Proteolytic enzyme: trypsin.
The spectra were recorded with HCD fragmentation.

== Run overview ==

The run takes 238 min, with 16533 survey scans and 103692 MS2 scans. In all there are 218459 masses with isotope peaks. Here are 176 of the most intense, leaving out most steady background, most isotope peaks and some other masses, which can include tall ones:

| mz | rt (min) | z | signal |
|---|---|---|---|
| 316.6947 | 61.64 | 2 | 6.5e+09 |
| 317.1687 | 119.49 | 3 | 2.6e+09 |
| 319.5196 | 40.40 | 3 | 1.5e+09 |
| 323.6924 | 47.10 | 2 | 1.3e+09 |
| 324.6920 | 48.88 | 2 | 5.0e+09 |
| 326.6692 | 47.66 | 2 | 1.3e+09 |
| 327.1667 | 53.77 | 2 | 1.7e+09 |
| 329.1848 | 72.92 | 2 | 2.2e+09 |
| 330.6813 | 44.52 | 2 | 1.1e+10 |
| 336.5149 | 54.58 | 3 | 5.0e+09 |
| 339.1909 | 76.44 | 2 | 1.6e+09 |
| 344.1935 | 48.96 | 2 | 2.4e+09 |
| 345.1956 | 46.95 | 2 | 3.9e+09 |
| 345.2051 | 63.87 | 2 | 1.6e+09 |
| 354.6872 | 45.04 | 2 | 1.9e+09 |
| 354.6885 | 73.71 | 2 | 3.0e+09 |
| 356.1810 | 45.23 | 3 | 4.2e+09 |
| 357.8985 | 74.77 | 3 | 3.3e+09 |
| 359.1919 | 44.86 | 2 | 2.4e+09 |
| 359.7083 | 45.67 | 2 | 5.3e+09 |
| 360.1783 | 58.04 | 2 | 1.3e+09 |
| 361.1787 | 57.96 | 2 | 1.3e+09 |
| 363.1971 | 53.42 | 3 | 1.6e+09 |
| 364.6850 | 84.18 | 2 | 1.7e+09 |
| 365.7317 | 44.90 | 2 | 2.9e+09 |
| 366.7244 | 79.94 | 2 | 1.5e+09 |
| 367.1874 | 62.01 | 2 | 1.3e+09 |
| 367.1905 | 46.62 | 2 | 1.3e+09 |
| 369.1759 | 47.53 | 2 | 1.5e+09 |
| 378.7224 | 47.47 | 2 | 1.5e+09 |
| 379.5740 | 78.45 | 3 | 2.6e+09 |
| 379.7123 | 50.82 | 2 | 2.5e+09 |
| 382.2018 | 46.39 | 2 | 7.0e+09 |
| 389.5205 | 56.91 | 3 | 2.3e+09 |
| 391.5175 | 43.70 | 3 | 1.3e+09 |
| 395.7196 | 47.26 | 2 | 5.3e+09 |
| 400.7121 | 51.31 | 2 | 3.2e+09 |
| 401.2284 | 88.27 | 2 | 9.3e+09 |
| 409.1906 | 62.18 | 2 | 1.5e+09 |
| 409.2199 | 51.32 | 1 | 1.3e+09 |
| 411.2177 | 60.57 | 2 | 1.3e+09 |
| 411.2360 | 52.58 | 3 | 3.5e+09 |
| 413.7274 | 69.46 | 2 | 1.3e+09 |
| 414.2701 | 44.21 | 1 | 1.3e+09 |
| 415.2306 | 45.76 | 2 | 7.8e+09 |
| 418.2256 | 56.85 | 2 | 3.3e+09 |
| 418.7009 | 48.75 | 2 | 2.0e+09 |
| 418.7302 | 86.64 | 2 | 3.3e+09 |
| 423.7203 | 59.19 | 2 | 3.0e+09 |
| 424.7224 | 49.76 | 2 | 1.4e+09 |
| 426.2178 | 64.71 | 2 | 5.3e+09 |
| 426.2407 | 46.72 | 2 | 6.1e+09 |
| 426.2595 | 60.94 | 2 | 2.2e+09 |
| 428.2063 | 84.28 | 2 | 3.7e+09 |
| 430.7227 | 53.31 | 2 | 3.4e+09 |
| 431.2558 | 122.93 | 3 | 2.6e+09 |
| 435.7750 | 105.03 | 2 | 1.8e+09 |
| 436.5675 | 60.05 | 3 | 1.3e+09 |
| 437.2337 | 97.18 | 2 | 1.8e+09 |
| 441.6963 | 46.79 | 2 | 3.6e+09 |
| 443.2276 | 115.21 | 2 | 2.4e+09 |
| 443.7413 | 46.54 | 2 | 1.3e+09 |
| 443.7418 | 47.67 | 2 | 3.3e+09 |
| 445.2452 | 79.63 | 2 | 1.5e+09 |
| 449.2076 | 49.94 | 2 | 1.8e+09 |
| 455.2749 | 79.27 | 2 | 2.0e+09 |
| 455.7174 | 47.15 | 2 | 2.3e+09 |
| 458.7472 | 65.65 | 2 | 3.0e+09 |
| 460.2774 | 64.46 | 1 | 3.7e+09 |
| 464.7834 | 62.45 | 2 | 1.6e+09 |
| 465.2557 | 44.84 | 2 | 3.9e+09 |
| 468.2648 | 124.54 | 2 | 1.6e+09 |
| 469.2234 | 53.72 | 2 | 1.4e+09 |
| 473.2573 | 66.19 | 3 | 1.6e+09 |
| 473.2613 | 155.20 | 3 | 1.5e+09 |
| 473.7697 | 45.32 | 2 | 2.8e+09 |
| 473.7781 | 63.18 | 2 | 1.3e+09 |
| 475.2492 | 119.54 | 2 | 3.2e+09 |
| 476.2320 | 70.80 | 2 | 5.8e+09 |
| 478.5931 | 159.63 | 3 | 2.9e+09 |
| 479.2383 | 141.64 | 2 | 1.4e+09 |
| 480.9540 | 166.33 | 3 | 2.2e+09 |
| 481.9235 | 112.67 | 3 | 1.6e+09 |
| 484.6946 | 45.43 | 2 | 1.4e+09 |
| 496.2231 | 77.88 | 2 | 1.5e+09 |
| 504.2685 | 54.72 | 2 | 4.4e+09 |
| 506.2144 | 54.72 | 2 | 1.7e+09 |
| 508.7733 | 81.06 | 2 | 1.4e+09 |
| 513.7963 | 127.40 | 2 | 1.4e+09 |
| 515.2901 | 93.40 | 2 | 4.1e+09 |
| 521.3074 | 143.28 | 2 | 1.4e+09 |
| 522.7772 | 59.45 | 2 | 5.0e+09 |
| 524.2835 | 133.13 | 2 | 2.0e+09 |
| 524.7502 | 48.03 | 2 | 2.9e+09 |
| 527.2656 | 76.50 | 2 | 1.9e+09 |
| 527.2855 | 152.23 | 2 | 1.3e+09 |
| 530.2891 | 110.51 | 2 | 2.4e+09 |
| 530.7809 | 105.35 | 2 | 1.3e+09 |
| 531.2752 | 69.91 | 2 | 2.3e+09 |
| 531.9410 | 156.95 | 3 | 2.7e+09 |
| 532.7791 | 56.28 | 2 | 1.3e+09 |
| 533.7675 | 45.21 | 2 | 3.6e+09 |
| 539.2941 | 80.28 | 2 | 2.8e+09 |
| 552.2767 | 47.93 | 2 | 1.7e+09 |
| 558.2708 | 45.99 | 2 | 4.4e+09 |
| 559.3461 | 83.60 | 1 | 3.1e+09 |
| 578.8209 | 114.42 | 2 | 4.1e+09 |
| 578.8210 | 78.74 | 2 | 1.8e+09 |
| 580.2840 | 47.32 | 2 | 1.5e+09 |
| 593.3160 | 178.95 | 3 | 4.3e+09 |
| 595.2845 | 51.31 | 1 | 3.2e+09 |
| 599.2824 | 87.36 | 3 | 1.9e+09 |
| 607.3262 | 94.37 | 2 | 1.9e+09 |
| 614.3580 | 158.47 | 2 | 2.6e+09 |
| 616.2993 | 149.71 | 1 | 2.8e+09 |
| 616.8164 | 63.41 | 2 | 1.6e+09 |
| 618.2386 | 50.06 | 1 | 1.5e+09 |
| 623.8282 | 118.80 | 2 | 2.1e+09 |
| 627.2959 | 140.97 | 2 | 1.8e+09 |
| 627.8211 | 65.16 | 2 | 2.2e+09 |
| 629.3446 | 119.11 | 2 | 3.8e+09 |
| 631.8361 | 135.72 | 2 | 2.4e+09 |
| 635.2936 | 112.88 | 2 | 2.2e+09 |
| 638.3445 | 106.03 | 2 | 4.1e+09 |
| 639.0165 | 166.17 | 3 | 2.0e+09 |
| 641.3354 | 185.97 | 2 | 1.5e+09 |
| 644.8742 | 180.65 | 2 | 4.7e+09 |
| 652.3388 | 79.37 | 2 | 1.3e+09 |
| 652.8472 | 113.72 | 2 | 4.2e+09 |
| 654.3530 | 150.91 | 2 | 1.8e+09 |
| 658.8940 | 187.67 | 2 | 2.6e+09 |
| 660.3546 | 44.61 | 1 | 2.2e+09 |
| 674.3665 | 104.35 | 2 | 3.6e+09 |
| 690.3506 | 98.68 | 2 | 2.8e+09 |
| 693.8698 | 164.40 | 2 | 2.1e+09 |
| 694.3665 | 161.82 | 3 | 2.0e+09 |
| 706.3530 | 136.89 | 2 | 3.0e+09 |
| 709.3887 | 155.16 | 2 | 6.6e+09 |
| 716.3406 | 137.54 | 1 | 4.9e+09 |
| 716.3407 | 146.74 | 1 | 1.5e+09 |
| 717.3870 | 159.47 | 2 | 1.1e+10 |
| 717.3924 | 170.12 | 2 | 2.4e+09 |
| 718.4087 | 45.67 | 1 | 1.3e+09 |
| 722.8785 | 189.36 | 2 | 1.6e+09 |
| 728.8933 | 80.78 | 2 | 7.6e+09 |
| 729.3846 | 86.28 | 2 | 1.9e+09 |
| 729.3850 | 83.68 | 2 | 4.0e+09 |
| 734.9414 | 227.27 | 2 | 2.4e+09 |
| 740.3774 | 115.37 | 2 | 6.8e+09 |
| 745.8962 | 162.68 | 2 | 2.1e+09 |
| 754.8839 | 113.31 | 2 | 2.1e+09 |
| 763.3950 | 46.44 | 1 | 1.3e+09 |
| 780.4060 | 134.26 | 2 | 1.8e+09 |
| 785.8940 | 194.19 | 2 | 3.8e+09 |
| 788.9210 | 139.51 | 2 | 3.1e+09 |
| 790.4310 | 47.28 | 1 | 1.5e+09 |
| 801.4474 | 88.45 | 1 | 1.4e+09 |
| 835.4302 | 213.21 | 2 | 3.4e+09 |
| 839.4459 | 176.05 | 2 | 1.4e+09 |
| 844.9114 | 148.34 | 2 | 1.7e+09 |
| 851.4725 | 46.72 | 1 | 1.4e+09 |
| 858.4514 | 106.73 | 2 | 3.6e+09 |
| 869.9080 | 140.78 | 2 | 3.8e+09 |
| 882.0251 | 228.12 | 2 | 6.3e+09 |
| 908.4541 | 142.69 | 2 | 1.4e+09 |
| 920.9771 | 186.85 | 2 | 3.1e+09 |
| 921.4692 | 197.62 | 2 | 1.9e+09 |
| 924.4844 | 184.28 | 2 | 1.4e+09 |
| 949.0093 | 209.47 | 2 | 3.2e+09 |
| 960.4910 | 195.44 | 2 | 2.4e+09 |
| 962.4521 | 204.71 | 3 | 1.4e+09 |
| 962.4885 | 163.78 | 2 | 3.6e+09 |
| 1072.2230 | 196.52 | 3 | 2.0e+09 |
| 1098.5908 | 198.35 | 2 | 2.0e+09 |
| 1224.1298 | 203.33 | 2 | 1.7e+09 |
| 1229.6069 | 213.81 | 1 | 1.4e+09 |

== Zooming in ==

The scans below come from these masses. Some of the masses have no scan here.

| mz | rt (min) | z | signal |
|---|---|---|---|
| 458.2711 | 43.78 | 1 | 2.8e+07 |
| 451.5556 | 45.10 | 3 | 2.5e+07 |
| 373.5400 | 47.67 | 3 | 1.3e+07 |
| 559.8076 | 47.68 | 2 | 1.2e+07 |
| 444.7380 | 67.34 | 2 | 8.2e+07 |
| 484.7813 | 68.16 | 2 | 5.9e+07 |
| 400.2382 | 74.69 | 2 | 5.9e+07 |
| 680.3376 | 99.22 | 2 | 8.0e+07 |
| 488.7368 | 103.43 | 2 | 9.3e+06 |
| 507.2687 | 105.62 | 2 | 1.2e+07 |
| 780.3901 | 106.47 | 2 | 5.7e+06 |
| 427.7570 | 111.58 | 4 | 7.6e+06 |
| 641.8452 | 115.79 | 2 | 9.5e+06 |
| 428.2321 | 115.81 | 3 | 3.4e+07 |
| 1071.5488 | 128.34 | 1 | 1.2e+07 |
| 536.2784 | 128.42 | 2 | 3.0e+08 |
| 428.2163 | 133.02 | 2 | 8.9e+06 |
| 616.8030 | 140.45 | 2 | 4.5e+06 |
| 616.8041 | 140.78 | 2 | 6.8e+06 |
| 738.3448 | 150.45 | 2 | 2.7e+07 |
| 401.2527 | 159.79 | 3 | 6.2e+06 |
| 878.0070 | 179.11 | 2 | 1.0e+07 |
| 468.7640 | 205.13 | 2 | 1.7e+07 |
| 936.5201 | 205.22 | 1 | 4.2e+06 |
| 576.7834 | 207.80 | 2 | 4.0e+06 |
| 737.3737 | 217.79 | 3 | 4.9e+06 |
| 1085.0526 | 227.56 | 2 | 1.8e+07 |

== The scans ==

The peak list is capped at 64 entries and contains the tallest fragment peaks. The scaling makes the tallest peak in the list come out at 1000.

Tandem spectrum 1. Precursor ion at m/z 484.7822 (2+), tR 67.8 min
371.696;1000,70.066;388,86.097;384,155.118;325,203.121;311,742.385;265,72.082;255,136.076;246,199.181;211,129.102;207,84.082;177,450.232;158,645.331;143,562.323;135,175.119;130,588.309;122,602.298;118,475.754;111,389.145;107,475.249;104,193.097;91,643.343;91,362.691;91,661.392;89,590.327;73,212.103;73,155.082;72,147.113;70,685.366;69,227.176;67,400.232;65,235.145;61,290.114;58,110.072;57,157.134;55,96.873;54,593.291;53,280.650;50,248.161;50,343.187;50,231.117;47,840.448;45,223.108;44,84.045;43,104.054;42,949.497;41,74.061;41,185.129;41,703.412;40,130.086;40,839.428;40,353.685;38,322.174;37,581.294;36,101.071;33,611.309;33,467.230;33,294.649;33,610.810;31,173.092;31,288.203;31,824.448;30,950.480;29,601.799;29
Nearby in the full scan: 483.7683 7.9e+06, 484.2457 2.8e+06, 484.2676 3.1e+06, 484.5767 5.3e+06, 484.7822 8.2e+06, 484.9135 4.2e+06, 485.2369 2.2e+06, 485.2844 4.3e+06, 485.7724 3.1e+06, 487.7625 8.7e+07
Interpreted peaks: 371.70 (y7++), 70.07 (Imm-P), 86.10 (Imm-L/I), 742.39 (y7), 199.18 (a2), 645.33 (y6), 175.12 (y1), 588.31 (y5), 362.69 (y7-H2O++), 155.08 (int. PG), 227.18 (b2), 400.23 (y3), 84.05 (Imm-Q-NH3), 74.06 (Imm-T), 101.07 (Imm-Q)
Putative peptide: LLPGSTPQR 0.95

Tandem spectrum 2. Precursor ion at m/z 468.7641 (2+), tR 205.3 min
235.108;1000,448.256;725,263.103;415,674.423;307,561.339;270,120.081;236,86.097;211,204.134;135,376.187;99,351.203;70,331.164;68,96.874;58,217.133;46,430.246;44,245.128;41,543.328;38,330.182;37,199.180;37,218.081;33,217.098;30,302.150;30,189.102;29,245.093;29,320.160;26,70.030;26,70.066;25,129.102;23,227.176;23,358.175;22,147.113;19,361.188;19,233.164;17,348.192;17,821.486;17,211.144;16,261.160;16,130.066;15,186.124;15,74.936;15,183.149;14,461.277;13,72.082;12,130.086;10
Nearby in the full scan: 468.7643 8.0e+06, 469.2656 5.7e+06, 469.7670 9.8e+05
Interpreted peaks: 235.11 (a2), 263.10 (b2), 674.42 (y6), 561.34 (y5), 120.08 (Imm-F), 86.10 (Imm-L/I), 376.19 (b3), 543.33 (y5-H2O), 245.09 (b2-H2O), 129.10 (y1-H2O), 358.18 (b3-H2O), 147.11 (y1), 348.19 (a3), 821.49 (y7), 261.16 (y2), 130.09 (y1-NH3)
Putative peptide: DFIAKTNK 0.98

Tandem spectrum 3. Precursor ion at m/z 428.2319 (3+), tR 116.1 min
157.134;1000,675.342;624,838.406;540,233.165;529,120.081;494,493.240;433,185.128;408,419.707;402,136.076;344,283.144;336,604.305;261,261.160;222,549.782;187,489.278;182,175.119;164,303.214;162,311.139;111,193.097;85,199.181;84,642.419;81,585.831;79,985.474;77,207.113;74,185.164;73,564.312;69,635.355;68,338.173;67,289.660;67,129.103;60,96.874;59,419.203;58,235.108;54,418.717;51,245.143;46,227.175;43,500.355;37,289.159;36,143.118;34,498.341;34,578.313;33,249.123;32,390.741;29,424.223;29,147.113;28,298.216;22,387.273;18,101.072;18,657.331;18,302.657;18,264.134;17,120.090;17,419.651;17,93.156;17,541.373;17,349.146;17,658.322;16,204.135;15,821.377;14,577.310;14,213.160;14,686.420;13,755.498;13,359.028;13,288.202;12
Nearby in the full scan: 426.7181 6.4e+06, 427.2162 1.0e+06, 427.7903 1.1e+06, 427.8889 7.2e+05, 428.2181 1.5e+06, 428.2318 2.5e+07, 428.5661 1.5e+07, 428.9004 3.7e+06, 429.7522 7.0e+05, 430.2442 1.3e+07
Interpreted peaks: 157.13 (a2), 675.34 (y6), 838.41 (y7), 233.17 (int. LF-CO), 120.08 (Imm-F), 493.24 (y8++), 185.13 (b2), 419.71 (y7++), 136.08 (Imm-Y), 283.14 (int. FY-CO), 604.31 (y5), 261.16 (int. LF), 549.78 (y9++), 489.28 (y4), 175.12 (y1), 303.21 (y2), 311.14 (int. FY), 199.18 (int. LL-CO), 985.47 (y8), 207.11 (int. YA-CO), 338.17 (y6++), 235.11 (int. YA), 245.14 (y4++), 227.18 (int. LL), 424.22 (int. LFY), 298.22 (b3), 657.33 (y6-H2O), 302.66 (y5++), 658.32 (y6-NH3), 821.38 (y7-NH3)
Putative peptide: ALLFYADGEKR 0.99

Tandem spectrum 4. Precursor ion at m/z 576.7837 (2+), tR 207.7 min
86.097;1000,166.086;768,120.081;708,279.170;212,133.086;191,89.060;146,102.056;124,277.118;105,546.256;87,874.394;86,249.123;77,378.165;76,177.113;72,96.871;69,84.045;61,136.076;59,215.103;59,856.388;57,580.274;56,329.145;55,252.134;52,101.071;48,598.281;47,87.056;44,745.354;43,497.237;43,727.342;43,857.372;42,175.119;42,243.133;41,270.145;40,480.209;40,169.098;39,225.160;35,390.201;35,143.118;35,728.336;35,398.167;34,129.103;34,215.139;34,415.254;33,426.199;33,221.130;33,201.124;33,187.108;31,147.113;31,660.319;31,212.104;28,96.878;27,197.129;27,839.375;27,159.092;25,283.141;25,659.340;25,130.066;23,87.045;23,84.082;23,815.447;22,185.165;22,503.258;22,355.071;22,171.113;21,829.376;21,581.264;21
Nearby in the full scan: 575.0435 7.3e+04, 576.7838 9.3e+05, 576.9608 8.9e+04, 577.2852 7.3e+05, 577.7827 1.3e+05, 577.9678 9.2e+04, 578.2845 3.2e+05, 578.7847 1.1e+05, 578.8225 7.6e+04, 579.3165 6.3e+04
Interpreted peaks: 86.10 (Imm-L/I), 166.09 (y1), 120.08 (Imm-F), 279.17 (y2), 102.06 (Imm-E), 277.12 (int. FE), 546.26 (int. PATFE), 874.39 (b8), 249.12 (int. TF), 378.17 (int. TFE), 84.05 (Imm-E-H2O), 215.10 (b2), 856.39 (b8-H2O), 580.27 (b6-H2O), 329.15 (b3), 252.13 (int. PAT-H2O), 598.28 (b6), 87.06 (Imm-N), 745.35 (b7), 497.24 (b5), 727.34 (b7-H2O), 857.37 (b8-NH3), 243.13 (int. EL), 270.15 (int. PAT), 480.21 (b5-NH3), 169.10 (int. PA), 390.20 (y3-H2O), 398.17 (int. DNPA), 215.14 (int. EL-CO), 426.20 (b4), 221.13 (int. TF-CO), 187.11 (a2), 212.10 (int. NP), 283.14 (int. NPA), 659.34 (int. PATFEL), 581.26 (b6-NH3)
Putative peptide: VDNPATFELF 0.99

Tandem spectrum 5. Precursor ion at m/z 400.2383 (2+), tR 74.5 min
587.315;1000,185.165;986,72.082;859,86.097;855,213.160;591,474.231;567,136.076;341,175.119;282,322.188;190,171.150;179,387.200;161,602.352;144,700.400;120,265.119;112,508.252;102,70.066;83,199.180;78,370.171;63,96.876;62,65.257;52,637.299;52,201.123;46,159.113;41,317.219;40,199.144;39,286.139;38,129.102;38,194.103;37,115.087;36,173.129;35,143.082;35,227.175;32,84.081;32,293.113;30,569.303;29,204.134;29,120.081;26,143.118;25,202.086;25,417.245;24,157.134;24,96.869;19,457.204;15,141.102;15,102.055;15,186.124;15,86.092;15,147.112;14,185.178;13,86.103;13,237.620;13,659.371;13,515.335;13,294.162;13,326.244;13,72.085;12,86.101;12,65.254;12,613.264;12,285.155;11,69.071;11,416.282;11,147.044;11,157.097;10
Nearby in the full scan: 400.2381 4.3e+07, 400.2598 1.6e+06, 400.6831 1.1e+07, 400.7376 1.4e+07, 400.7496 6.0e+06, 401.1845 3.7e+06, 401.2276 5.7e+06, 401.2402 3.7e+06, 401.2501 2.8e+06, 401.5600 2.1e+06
Interpreted peaks: 587.32 (y5), 185.17 (a2), 72.08 (Imm-V), 86.10 (Imm-L/I), 213.16 (b2), 474.23 (y4), 175.12 (y1), 387.20 (y3), 700.40 (y6), 70.07 (Imm-P), 199.18 (int. LI-CO), 370.17 (y3-NH3), 201.12 (int. IS), 173.13 (int. IS-CO), 227.18 (int. LI), 569.30 (y5-H2O), 457.20 (y4-NH3), 237.62 (y4++), 294.16 (y5++), 326.24 (b3), 285.16 (y5-H2O++)
Putative peptide: VLISPDR 0.99

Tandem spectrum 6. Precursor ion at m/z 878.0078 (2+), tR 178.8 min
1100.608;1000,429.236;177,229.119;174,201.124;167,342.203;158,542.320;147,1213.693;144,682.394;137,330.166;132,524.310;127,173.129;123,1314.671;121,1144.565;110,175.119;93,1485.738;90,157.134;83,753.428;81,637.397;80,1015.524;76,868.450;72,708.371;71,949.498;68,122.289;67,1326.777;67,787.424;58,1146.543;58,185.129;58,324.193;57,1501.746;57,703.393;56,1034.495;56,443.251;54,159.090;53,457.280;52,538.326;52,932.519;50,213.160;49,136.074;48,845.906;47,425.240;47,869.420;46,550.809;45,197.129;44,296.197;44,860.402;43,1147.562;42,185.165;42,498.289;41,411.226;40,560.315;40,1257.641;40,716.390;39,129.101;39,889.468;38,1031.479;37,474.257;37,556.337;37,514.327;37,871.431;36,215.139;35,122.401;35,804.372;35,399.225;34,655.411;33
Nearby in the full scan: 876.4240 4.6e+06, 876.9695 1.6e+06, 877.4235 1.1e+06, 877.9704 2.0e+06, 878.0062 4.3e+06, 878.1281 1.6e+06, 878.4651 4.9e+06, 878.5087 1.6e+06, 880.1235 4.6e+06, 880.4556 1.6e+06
Interpreted peaks: 1100.61 (y12), 429.24 (b4), 229.12 (int. VE), 201.12 (b2), 342.20 (int. EVL), 542.32 (b5), 1213.69 (y13), 330.17 (b3), 524.31 (b5-H2O), 173.13 (a2), 175.12 (y1), 157.13 (int. LA-CO), 637.40 (b6-H2O), 1326.78 (y14), 185.13 (int. LA), 324.19 (int. EVL-H2O), 932.52 (y10), 213.16 (int. VL), 550.81 (y12++), 197.13 (int. TL-H2O), 185.17 (int. VL-CO), 411.23 (b4-H2O), 514.33 (a5), 215.14 (int. TL), 655.41 (b6)
Putative peptide: TVEVLLPAGSTLAGASLR 0.90

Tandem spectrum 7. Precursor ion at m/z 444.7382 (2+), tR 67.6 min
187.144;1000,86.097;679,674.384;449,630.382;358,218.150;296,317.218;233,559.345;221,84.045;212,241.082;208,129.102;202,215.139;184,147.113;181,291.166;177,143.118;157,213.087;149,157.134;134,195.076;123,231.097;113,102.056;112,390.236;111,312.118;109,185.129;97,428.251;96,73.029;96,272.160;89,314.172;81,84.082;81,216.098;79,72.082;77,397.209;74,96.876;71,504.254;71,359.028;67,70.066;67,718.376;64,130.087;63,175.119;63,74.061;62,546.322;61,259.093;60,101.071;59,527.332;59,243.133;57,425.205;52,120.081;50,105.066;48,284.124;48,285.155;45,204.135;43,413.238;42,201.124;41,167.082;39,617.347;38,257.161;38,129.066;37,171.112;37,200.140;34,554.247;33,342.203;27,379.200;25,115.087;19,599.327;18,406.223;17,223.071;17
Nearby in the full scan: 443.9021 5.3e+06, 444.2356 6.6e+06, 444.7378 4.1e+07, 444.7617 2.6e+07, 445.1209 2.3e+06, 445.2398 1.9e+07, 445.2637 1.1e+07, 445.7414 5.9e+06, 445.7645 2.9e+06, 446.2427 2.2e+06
Interpreted peaks: 86.10 (Imm-L/I), 630.38 (y6), 218.15 (y2), 317.22 (y3), 559.35 (y5), 84.05 (Imm-E-H2O), 241.08 (b2-H2O), 129.10 (y1-H2O), 147.11 (y1), 231.10 (a2), 102.06 (a1), 312.12 (b3-H2O), 428.25 (y4-H2O), 314.17 (int. EAL), 84.08 (Imm-K-NH3), 72.08 (Imm-V), 130.09 (y1-NH3), 259.09 (b2), 425.21 (b4-H2O), 413.24 (int. ALEV), 201.12 (y2-NH3), 200.14 (y2-H2O), 554.25 (b5-H2O), 342.20 (int. LEV)
Putative peptide: EEALEVAK 0.99

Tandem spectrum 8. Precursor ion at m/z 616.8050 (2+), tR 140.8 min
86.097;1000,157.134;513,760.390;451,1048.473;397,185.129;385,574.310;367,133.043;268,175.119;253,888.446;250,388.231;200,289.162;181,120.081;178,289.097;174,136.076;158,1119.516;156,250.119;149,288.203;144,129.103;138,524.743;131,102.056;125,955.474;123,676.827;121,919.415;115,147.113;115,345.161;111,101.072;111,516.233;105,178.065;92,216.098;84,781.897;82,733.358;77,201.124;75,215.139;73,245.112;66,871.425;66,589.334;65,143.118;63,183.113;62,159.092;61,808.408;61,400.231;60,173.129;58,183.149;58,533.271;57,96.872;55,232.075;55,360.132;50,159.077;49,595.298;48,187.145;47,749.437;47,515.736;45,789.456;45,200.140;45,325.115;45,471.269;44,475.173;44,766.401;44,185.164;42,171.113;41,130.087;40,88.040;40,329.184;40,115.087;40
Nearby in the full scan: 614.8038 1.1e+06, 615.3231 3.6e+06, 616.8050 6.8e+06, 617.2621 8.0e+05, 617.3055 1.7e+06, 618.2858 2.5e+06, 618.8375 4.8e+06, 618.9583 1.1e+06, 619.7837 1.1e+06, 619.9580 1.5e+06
Interpreted peaks: 86.10 (Imm-L/I), 157.13 (a2), 760.39 (y5), 1048.47 (y7), 185.13 (b2), 574.31 (y4), 133.04 (Imm-C(cam)), 175.12 (y1), 888.45 (y6), 388.23 (y3), 289.16 (y2), 289.10 (int. C(cam)Q), 1119.52 (y8), 524.74 (y7++), 345.16 (b3), 101.07 (Imm-Q), 516.23 (y7-NH3++), 871.43 (y6-NH3), 159.09 (Imm-W), 232.08 (int. AC(cam)), 360.13 (int. AC(cam)Q), 475.17 (int. C(cam)QW)
Putative peptide: IAC(cam)QWWVNR 0.99

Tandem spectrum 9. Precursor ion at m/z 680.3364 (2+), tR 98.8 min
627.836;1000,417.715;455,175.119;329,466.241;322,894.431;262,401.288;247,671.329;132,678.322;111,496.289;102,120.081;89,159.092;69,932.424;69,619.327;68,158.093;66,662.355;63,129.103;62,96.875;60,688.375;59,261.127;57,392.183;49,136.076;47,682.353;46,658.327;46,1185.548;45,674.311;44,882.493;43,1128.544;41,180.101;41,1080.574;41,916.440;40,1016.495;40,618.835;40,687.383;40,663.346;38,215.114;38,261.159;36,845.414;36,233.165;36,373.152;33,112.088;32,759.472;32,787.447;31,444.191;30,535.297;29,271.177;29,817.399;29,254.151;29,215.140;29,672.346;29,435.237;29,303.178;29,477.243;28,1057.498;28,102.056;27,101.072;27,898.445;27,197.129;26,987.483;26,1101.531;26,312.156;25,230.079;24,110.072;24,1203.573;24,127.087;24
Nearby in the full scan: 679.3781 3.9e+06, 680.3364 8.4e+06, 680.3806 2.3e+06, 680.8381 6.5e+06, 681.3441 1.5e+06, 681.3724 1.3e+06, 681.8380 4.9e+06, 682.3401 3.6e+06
Interpreted peaks: 417.72 (y7++), 175.12 (y1), 466.24 (y4), 894.43 (b8), 671.33 (prec-H2O++), 678.32 (y6), 932.42 (y8-NH3), 158.09 (y1-NH3), 136.08 (Imm-Y), 682.35 (b6), 1185.55 (b11), 1128.54 (b10), 215.11 (y2-NH3), 112.09 (Imm-R-NH3), 817.40 (y7-NH3), 303.18 (y3), 1057.50 (b9), 101.07 (Imm-Q), 312.16 (b3)
Putative peptide: (pyro)-QVTVDRPDYAGR 0.99

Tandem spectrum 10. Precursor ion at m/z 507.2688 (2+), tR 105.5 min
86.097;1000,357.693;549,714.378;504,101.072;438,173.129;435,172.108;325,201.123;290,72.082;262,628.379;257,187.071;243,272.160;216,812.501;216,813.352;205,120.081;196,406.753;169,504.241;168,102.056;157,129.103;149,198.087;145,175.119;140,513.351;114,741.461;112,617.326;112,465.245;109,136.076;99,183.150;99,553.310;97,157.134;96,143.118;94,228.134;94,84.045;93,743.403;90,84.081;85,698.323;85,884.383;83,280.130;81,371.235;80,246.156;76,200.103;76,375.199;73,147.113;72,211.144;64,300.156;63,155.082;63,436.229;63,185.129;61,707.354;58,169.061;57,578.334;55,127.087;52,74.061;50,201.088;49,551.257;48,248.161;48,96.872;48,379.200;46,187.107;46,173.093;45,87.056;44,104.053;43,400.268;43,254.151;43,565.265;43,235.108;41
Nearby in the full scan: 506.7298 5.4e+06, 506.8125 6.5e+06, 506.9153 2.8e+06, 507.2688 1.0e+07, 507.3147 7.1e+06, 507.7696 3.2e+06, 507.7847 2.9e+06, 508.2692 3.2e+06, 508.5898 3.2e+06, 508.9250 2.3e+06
Interpreted peaks: 86.10 (Imm-L/I), 357.69 (y6++), 714.38 (y6), 187.07 (b2), 272.16 (a3), 504.24 (y4), 102.06 (a1), 175.12 (y1), 617.33 (y5), 84.05 (Imm-E-H2O), 246.16 (y2), 375.20 (y3), 300.16 (b3), 169.06 (b2-H2O), 379.20 (b4-H2O)
Putative peptide: EGLPLEEAR 0.99
Probable co-eluting peptide: SLAIDLKPR/2 at m/z 506.81, with 201.12 (b2), 400.27 (y3), 513.35 (y4), 628.38 (y5), 741.46 (y6), 812.50 (y7)

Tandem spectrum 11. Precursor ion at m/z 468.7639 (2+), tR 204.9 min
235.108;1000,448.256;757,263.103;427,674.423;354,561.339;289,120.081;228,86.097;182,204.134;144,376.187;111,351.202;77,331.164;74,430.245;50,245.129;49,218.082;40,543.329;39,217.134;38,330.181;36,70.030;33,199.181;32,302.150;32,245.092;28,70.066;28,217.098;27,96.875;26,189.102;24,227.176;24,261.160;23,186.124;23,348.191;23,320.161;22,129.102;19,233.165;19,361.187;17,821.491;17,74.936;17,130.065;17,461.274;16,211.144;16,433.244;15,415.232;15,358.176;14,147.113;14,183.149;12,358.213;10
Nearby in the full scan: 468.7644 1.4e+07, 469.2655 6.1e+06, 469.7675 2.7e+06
Same precursor as scan 2 and at about the same time. The peaks in common include that scan's b2, b3, y1, y2, y5, y6 and y7.
Interpreted peaks: 235.11 (a2), 263.10 (b2), 674.42 (y6), 561.34 (y5), 120.08 (Imm-F), 86.10 (Imm-L/I), 376.19 (b3), 543.33 (y5-H2O), 245.09 (b2-H2O), 261.16 (y2), 348.19 (a3), 129.10 (y1-H2O), 821.49 (y7), 415.23 (int. AKTN), 358.18 (b3-H2O), 147.11 (y1)
Putative peptide: DFIAKTNK 0.95

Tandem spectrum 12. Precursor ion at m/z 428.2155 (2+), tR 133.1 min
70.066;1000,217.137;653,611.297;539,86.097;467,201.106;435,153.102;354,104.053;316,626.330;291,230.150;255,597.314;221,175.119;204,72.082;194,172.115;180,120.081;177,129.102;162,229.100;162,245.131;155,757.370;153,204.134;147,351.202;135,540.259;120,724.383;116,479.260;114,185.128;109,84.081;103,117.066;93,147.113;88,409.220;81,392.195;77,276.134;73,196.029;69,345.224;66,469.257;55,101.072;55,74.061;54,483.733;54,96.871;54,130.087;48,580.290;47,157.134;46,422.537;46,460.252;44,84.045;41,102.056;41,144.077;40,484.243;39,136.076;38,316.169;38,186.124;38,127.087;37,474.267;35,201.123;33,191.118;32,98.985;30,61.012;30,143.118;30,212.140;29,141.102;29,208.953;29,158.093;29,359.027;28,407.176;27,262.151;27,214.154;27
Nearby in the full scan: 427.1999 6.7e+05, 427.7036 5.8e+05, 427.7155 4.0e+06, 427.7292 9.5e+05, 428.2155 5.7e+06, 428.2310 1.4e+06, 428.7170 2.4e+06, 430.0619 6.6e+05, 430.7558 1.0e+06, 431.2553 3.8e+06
Interpreted peaks: 217.14 (a2), 611.30 (y5), 86.10 (Imm-L/I), 104.05 (Imm-M), 175.12 (y1), 120.08 (Imm-F), 245.13 (b2), 540.26 (y4), 724.38 (y6), 409.22 (y3), 392.20 (y3-NH3), 316.17 (b3), 158.09 (y1-NH3), 262.15 (y2)
Putative peptide: MLAMFSR 0.99

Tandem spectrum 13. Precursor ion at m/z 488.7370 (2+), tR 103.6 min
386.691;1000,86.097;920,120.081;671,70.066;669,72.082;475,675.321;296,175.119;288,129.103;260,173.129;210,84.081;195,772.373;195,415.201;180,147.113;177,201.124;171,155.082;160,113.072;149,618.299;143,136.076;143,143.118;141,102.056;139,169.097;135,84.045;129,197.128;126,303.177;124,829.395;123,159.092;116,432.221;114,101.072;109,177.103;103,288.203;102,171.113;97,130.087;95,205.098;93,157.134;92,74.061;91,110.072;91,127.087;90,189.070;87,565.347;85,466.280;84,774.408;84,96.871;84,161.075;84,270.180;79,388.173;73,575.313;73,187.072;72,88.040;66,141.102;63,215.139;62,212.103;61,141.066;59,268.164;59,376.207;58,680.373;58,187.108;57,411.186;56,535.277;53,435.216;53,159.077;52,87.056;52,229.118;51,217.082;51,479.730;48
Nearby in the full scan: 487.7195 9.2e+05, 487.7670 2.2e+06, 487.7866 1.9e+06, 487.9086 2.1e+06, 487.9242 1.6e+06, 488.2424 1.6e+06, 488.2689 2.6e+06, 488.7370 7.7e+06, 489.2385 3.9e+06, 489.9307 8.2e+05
Interpreted peaks: 386.69 (y6++), 120.08 (Imm-F), 70.07 (Imm-P), 675.32 (y5), 175.12 (y1), 772.37 (y6), 415.20 (y7++), 155.08 (int. GP), 618.30 (y4), 102.06 (Imm-E), 84.05 (Imm-E-H2O), 303.18 (y2), 829.40 (y7), 159.09 (Imm-W), 432.22 (y3), 101.07 (Imm-Q), 177.10 (a2), 205.10 (b2), 127.09 (int. GP-CO), 212.10 (int. GPG), 479.73 (prec-H2O++)
Putative peptide: FGPGWEQR 0.99

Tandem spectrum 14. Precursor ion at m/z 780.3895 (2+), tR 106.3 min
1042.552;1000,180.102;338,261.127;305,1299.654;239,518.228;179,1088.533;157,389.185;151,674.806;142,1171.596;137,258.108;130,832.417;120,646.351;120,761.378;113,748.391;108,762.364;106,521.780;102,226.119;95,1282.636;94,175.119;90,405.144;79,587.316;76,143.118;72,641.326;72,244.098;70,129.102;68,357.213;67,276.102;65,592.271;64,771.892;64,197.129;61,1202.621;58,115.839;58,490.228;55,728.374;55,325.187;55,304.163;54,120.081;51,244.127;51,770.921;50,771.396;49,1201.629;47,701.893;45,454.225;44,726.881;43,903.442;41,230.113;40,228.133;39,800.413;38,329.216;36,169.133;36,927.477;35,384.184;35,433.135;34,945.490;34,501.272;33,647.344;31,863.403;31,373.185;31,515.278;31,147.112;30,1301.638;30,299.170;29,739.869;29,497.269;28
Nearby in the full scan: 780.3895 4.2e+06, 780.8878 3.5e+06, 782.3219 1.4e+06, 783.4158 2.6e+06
Interpreted peaks: 1042.55 (y9), 261.13 (b2), 1299.65 (y11), 518.23 (b4), 389.19 (b3), 1171.60 (y10), 258.11 (int. QE), 832.42 (y7), 646.35 (y5), 761.38 (y6), 748.39 (prec-CH4SO++), 521.78 (y9++), 1282.64 (y11-NH3), 175.12 (y1), 405.14 (int. M(ox)QE), 641.33 (y11-H2O++), 276.10 (int. M(ox)Q), 197.13 (b2-CH4SO), 325.19 (b3-CH4SO), 304.16 (y2), 230.11 (int. QT), 501.27 (y4-NH3)
Putative peptide: LM(ox)QEPLADQTIER 0.99

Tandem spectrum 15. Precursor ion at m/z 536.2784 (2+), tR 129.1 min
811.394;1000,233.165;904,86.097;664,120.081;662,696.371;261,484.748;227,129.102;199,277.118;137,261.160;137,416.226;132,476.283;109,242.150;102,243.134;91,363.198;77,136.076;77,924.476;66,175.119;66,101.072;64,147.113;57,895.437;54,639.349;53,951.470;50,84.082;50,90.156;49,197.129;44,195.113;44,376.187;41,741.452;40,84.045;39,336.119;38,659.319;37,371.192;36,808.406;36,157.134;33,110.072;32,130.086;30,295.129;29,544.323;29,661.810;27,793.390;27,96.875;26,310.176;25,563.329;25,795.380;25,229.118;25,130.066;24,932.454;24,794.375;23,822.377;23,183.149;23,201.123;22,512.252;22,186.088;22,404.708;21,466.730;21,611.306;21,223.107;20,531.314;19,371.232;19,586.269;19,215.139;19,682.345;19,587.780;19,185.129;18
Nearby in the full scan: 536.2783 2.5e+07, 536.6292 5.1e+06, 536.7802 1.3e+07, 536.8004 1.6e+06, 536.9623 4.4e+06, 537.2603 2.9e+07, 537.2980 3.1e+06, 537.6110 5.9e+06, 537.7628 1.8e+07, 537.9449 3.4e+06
Interpreted peaks: 811.39 (y7), 233.17 (a2), 86.10 (Imm-L/I), 120.08 (Imm-F), 696.37 (y6), 261.16 (b2), 476.28 (y4), 363.20 (y3), 136.08 (Imm-Y), 924.48 (y8), 175.12 (y1), 639.35 (y5), 376.19 (b3), 336.12 (int. DGY), 793.39 (y7-H2O), 229.12 (int. ID), 794.38 (y7-NH3), 201.12 (int. LS)
Putative peptide: FIDGYLSTR 0.99

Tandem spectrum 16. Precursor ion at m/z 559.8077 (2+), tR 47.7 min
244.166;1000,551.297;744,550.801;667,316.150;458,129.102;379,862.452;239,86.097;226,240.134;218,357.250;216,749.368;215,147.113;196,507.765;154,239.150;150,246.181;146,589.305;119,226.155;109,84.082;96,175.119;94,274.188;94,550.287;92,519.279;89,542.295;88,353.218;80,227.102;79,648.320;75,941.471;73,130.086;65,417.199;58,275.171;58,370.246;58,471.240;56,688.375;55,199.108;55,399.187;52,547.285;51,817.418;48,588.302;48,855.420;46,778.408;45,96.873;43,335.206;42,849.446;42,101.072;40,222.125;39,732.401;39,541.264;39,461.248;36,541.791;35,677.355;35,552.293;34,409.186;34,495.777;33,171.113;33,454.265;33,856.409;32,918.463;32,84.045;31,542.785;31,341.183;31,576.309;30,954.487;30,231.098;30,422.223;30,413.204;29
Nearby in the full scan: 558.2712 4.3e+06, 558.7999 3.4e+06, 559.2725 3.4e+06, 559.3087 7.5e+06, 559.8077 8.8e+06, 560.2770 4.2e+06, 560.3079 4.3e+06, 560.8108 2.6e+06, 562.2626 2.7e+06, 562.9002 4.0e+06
Interpreted peaks: 551.30 (prec-NH3++), 550.80 (prec-H2O++), 316.15 (y6-NH3++), 129.10 (y1-H2O), 862.45 (y8), 86.10 (Imm-L/I), 240.13 (b2-NH3), 749.37 (y7), 147.11 (y1), 239.15 (b2-H2O), 246.18 (y2), 84.08 (Imm-K-NH3), 519.28 (y5), 353.22 (b3-NH3), 648.32 (y6), 130.09 (y1-NH3), 370.25 (b3), 855.42 (b8-H2O), 101.07 (a1), 495.78 (y9++), 454.27 (b4-NH3), 856.41 (b8-NH3), 84.05 (Imm-E-H2O), 954.49 (b9-H2O), 231.10 (int. TE)
Putative peptide: QKLTEGSEVK 0.99

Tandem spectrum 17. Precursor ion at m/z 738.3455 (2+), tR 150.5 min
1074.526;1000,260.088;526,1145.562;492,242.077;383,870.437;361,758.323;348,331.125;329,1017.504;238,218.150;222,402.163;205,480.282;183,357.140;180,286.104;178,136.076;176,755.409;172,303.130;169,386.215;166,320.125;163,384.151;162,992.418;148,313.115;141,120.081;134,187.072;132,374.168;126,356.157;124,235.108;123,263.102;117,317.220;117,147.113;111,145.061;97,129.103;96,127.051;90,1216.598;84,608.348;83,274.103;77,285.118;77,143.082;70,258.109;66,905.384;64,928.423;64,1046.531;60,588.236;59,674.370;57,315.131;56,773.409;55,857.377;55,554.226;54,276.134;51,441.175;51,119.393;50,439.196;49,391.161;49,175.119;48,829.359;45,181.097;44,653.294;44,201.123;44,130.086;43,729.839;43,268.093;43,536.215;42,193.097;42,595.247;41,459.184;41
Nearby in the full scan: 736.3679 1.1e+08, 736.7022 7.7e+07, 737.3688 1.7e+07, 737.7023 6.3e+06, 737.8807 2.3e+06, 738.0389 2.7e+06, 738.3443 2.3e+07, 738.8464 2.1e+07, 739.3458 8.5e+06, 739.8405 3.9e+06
Interpreted peaks: 1074.53 (y9), 260.09 (b3), 1145.56 (y10), 242.08 (b3-H2O), 870.44 (y7), 331.13 (b4), 1017.50 (y8), 218.15 (y2), 402.16 (b5), 480.28 (y4), 136.08 (Imm-Y), 755.41 (y6), 303.13 (a4), 320.13 (int. GFD), 384.15 (b5-H2O), 313.12 (b4-H2O), 120.08 (Imm-F), 187.07 (int. DA), 374.17 (a5), 235.11 (int. FD-CO), 263.10 (int. FD), 317.22 (y3), 147.11 (y1), 145.06 (b2), 129.10 (y1-H2O), 127.05 (b2-H2O), 1216.60 (y11), 274.10 (int. SDA), 143.08 (int. AA), 258.11 (int. DAA), 588.24 (b7-H2O), 315.13 (int. DAAG), 554.23 (int. DFQY), 276.13 (int. FQ), 441.18 (b6-H2O), 439.20 (int. FQY), 391.16 (int. DFQ), 201.12 (y2-NH3), 130.09 (y1-NH3), 459.18 (b6)
Putative peptide: GSDAAGFDFQYVAK 0.99

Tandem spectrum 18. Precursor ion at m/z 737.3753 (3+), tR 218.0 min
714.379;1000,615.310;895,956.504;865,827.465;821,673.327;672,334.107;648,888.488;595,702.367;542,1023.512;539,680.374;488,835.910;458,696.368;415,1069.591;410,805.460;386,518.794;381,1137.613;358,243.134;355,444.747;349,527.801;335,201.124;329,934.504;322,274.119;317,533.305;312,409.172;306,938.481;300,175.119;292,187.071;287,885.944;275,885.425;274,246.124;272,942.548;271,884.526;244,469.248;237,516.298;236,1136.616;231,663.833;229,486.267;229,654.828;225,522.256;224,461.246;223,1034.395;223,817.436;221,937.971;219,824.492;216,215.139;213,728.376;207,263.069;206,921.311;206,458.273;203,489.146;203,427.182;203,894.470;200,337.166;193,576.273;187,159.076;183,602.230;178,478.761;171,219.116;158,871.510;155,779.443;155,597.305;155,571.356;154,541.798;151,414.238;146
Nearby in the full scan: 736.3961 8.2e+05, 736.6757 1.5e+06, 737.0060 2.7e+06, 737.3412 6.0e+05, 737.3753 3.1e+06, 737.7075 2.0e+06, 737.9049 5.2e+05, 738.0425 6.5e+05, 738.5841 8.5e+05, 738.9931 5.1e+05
Interpreted peaks: 1023.51 (y9), 680.37 (y6), 533.31 (y5), 175.12 (y1), 187.07 (b1), 894.47 (y8), 159.08 (a1), 779.44 (y7)
Putative peptide: (cam)-EVDKPFLMAVEDVFSITGR 0.35

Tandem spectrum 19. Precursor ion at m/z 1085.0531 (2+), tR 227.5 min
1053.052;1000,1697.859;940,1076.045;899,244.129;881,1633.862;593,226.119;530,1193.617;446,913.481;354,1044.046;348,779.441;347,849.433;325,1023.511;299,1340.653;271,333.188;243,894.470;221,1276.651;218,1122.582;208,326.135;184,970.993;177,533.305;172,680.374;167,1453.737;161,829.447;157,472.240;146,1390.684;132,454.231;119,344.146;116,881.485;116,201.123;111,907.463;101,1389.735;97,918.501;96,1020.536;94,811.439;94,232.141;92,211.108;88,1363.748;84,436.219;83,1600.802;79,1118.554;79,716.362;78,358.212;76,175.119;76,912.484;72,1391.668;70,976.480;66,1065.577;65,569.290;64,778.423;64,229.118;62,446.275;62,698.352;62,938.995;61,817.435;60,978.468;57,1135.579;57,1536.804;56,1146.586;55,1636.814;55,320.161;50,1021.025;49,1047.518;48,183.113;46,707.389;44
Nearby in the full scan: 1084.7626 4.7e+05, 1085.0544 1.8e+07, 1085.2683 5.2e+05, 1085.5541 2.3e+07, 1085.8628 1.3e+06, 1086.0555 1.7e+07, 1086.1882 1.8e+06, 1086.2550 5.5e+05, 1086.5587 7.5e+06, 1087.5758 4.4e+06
Interpreted peaks: 1053.05 (prec-CH4SO++), 1697.86 (y15), 1076.05 (prec-H2O++), 244.13 (int. DK), 1633.86 (y15-CH4SO), 1193.62 (y11), 913.48 (y16++), 779.44 (y7), 849.43 (y15++), 1023.51 (y9), 1340.65 (y12), 333.19 (y3), 894.47 (y8), 1276.65 (y12-CH4SO), 1122.58 (y10), 326.14 (b3-H2O), 970.99 (y17++), 533.31 (y5), 680.37 (y6), 1453.74 (y13), 829.45 (b7), 472.24 (b4), 454.23 (b4-H2O), 344.15 (b3), 881.49 (y16-CH4SO++), 201.12 (a2), 1389.74 (y13-CH4SO), 1020.54 (y18++), 811.44 (b7-H2O), 232.14 (y2), 211.11 (b2-H2O), 1600.80 (y14), 716.36 (b6), 358.21 (int. PFL), 175.12 (y1), 912.48 (b8-CH4SO), 976.48 (b8), 569.29 (b5), 229.12 (b2), 446.28 (y4), 698.35 (b6-H2O), 939.00 (y17-CH4SO++), 817.44 (y15-CH4SO++), 1536.80 (y14-CH4SO), 1146.59 (b10), 1047.52 (b9)
Putative peptide: EVDKPFLM(ox)AVEDVFSITGR 0.99

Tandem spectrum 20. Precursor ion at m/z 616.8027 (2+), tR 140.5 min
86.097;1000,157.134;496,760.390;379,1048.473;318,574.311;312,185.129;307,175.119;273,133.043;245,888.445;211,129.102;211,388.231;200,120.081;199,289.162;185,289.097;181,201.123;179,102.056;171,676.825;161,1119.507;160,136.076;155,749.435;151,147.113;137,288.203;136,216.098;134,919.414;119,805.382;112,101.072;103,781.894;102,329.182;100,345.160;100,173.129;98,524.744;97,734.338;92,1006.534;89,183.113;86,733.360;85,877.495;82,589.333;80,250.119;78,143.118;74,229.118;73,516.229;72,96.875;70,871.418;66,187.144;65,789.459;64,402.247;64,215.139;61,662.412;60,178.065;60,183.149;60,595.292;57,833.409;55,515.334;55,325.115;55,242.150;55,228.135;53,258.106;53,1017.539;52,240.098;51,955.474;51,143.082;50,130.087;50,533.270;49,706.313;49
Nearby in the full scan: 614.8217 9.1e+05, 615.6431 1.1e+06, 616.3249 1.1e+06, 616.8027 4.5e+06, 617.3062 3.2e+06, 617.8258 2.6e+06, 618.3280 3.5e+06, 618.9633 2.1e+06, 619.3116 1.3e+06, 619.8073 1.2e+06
The same precursor as scan 8 and at about the same time. Shared peaks include that scan's y2, y3, y4, y5, y6, y7, y7++ and y8.
Interpreted peaks: 86.10 (Imm-L/I), 157.13 (a2), 760.39 (y5), 1048.47 (y7), 574.31 (y4), 185.13 (b2), 175.12 (y1), 133.04 (Imm-C(cam)), 888.45 (y6), 388.23 (y3), 289.16 (y2), 289.10 (int. C(cam)Q), 1119.51 (y8), 101.07 (Imm-Q), 345.16 (b3), 524.74 (y7++), 516.23 (y7-NH3++), 871.42 (y6-NH3)
Putative peptide: IAC(cam)QWWVNR 0.99

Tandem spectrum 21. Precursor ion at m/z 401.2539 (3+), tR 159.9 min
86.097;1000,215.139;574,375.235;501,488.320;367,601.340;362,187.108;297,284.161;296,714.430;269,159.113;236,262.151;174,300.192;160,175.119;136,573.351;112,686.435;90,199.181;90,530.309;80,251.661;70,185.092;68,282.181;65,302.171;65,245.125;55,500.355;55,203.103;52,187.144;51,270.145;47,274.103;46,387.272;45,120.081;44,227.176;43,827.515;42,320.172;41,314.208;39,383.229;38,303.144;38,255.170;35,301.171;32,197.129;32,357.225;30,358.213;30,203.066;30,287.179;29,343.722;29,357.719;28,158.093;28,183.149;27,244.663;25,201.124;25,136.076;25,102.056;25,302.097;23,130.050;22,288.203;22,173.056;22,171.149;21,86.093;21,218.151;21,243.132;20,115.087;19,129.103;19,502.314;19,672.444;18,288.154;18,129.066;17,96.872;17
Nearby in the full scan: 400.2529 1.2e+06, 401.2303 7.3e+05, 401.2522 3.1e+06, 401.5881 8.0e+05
Interpreted peaks: 86.10 (Imm-L/I), 375.24 (y3), 488.32 (y4), 714.43 (b6), 262.15 (y2), 175.12 (y1), 686.44 (a6), 199.18 (int. LL-CO), 530.31 (b4), 282.18 (int. PLA), 245.13 (y2-NH3), 227.18 (int. LL), 827.52 (b7), 320.17 (b2), 314.21 (int. LLS), 303.14 (b2-NH3), 357.23 (y3-H2O), 358.21 (y3-NH3), 357.72 (b6++), 158.09 (y1-NH3), 244.66 (y4++), 201.12 (int. LS), 136.08 (Imm-Y), 502.31 (a4), 672.44 (y6)
Putative peptide: YRPLALLLSR 0.99

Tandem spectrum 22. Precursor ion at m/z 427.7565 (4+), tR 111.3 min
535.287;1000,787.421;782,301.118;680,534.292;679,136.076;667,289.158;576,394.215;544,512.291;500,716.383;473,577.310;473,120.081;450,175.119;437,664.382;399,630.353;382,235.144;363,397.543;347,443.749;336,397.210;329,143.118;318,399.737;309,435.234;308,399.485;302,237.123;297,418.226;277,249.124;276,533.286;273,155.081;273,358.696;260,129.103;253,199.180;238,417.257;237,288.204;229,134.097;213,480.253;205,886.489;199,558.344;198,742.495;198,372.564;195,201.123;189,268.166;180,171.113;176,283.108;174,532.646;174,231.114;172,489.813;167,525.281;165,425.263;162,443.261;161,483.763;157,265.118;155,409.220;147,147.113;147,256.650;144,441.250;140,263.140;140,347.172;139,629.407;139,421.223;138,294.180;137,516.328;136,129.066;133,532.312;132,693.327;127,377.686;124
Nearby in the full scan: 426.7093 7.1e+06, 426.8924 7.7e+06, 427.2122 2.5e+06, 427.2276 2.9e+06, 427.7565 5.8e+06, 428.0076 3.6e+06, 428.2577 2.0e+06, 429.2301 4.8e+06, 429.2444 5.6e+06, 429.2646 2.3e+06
Interpreted peaks: 175.12 (y1), 664.38 (y11++), 399.74 (y14++++ M+1), 399.49 (y14++++), 417.26 (y3), 558.34 (y9++), 742.50 (y6), 372.56 (y9+++), 268.17 (b3), 532.65 (y14+++ M+1), 489.81 (y8++), 443.26 (y11+++), 483.76 (b9++), 629.41 (y5), 516.33 (y4), 532.31 (y14+++)
Putative peptide: LPGLPDHHVLLVNKR 0.90

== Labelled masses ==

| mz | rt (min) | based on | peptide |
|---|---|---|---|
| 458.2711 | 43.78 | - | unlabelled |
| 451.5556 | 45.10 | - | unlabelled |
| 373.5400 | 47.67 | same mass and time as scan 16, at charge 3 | QKLTEGSEVK |
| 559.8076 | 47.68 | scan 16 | QKLTEGSEVK |
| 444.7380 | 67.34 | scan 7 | EEALEVAK |
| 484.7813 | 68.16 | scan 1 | LLPGSTPQR |
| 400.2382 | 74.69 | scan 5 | VLISPDR |
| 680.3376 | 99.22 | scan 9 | (pyro)-QVTVDRPDYAGR |
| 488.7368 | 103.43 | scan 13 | FGPGWEQR |
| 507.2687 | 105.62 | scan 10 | EGLPLEEAR |
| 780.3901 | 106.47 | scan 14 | LM(ox)QEPLADQTIER |
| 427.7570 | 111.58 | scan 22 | LPGLPDHHVLLVNKR |
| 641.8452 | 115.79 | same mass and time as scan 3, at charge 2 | ALLFYADGEKR |
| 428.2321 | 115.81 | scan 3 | ALLFYADGEKR |
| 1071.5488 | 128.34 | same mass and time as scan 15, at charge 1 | FIDGYLSTR |
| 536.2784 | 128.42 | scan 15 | FIDGYLSTR |
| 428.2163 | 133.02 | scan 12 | MLAMFSR |
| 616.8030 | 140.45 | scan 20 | IAC(cam)QWWVNR |
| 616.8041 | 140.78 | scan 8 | IAC(cam)QWWVNR |
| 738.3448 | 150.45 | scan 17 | GSDAAGFDFQYVAK |
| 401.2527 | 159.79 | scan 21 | YRPLALLLSR |
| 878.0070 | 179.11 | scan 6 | TVEVLLPAGSTLAGASLR |
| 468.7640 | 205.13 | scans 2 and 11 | DFIAKTNK |
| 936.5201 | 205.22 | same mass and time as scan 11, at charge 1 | DFIAKTNK |
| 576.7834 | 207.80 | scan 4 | VDNPATFELF |
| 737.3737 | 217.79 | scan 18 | (cam)-EVDKPFLMAVEDVFSITGR (only a guess) |
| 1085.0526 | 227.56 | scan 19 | EVDKPFLM(ox)AVEDVFSITGR |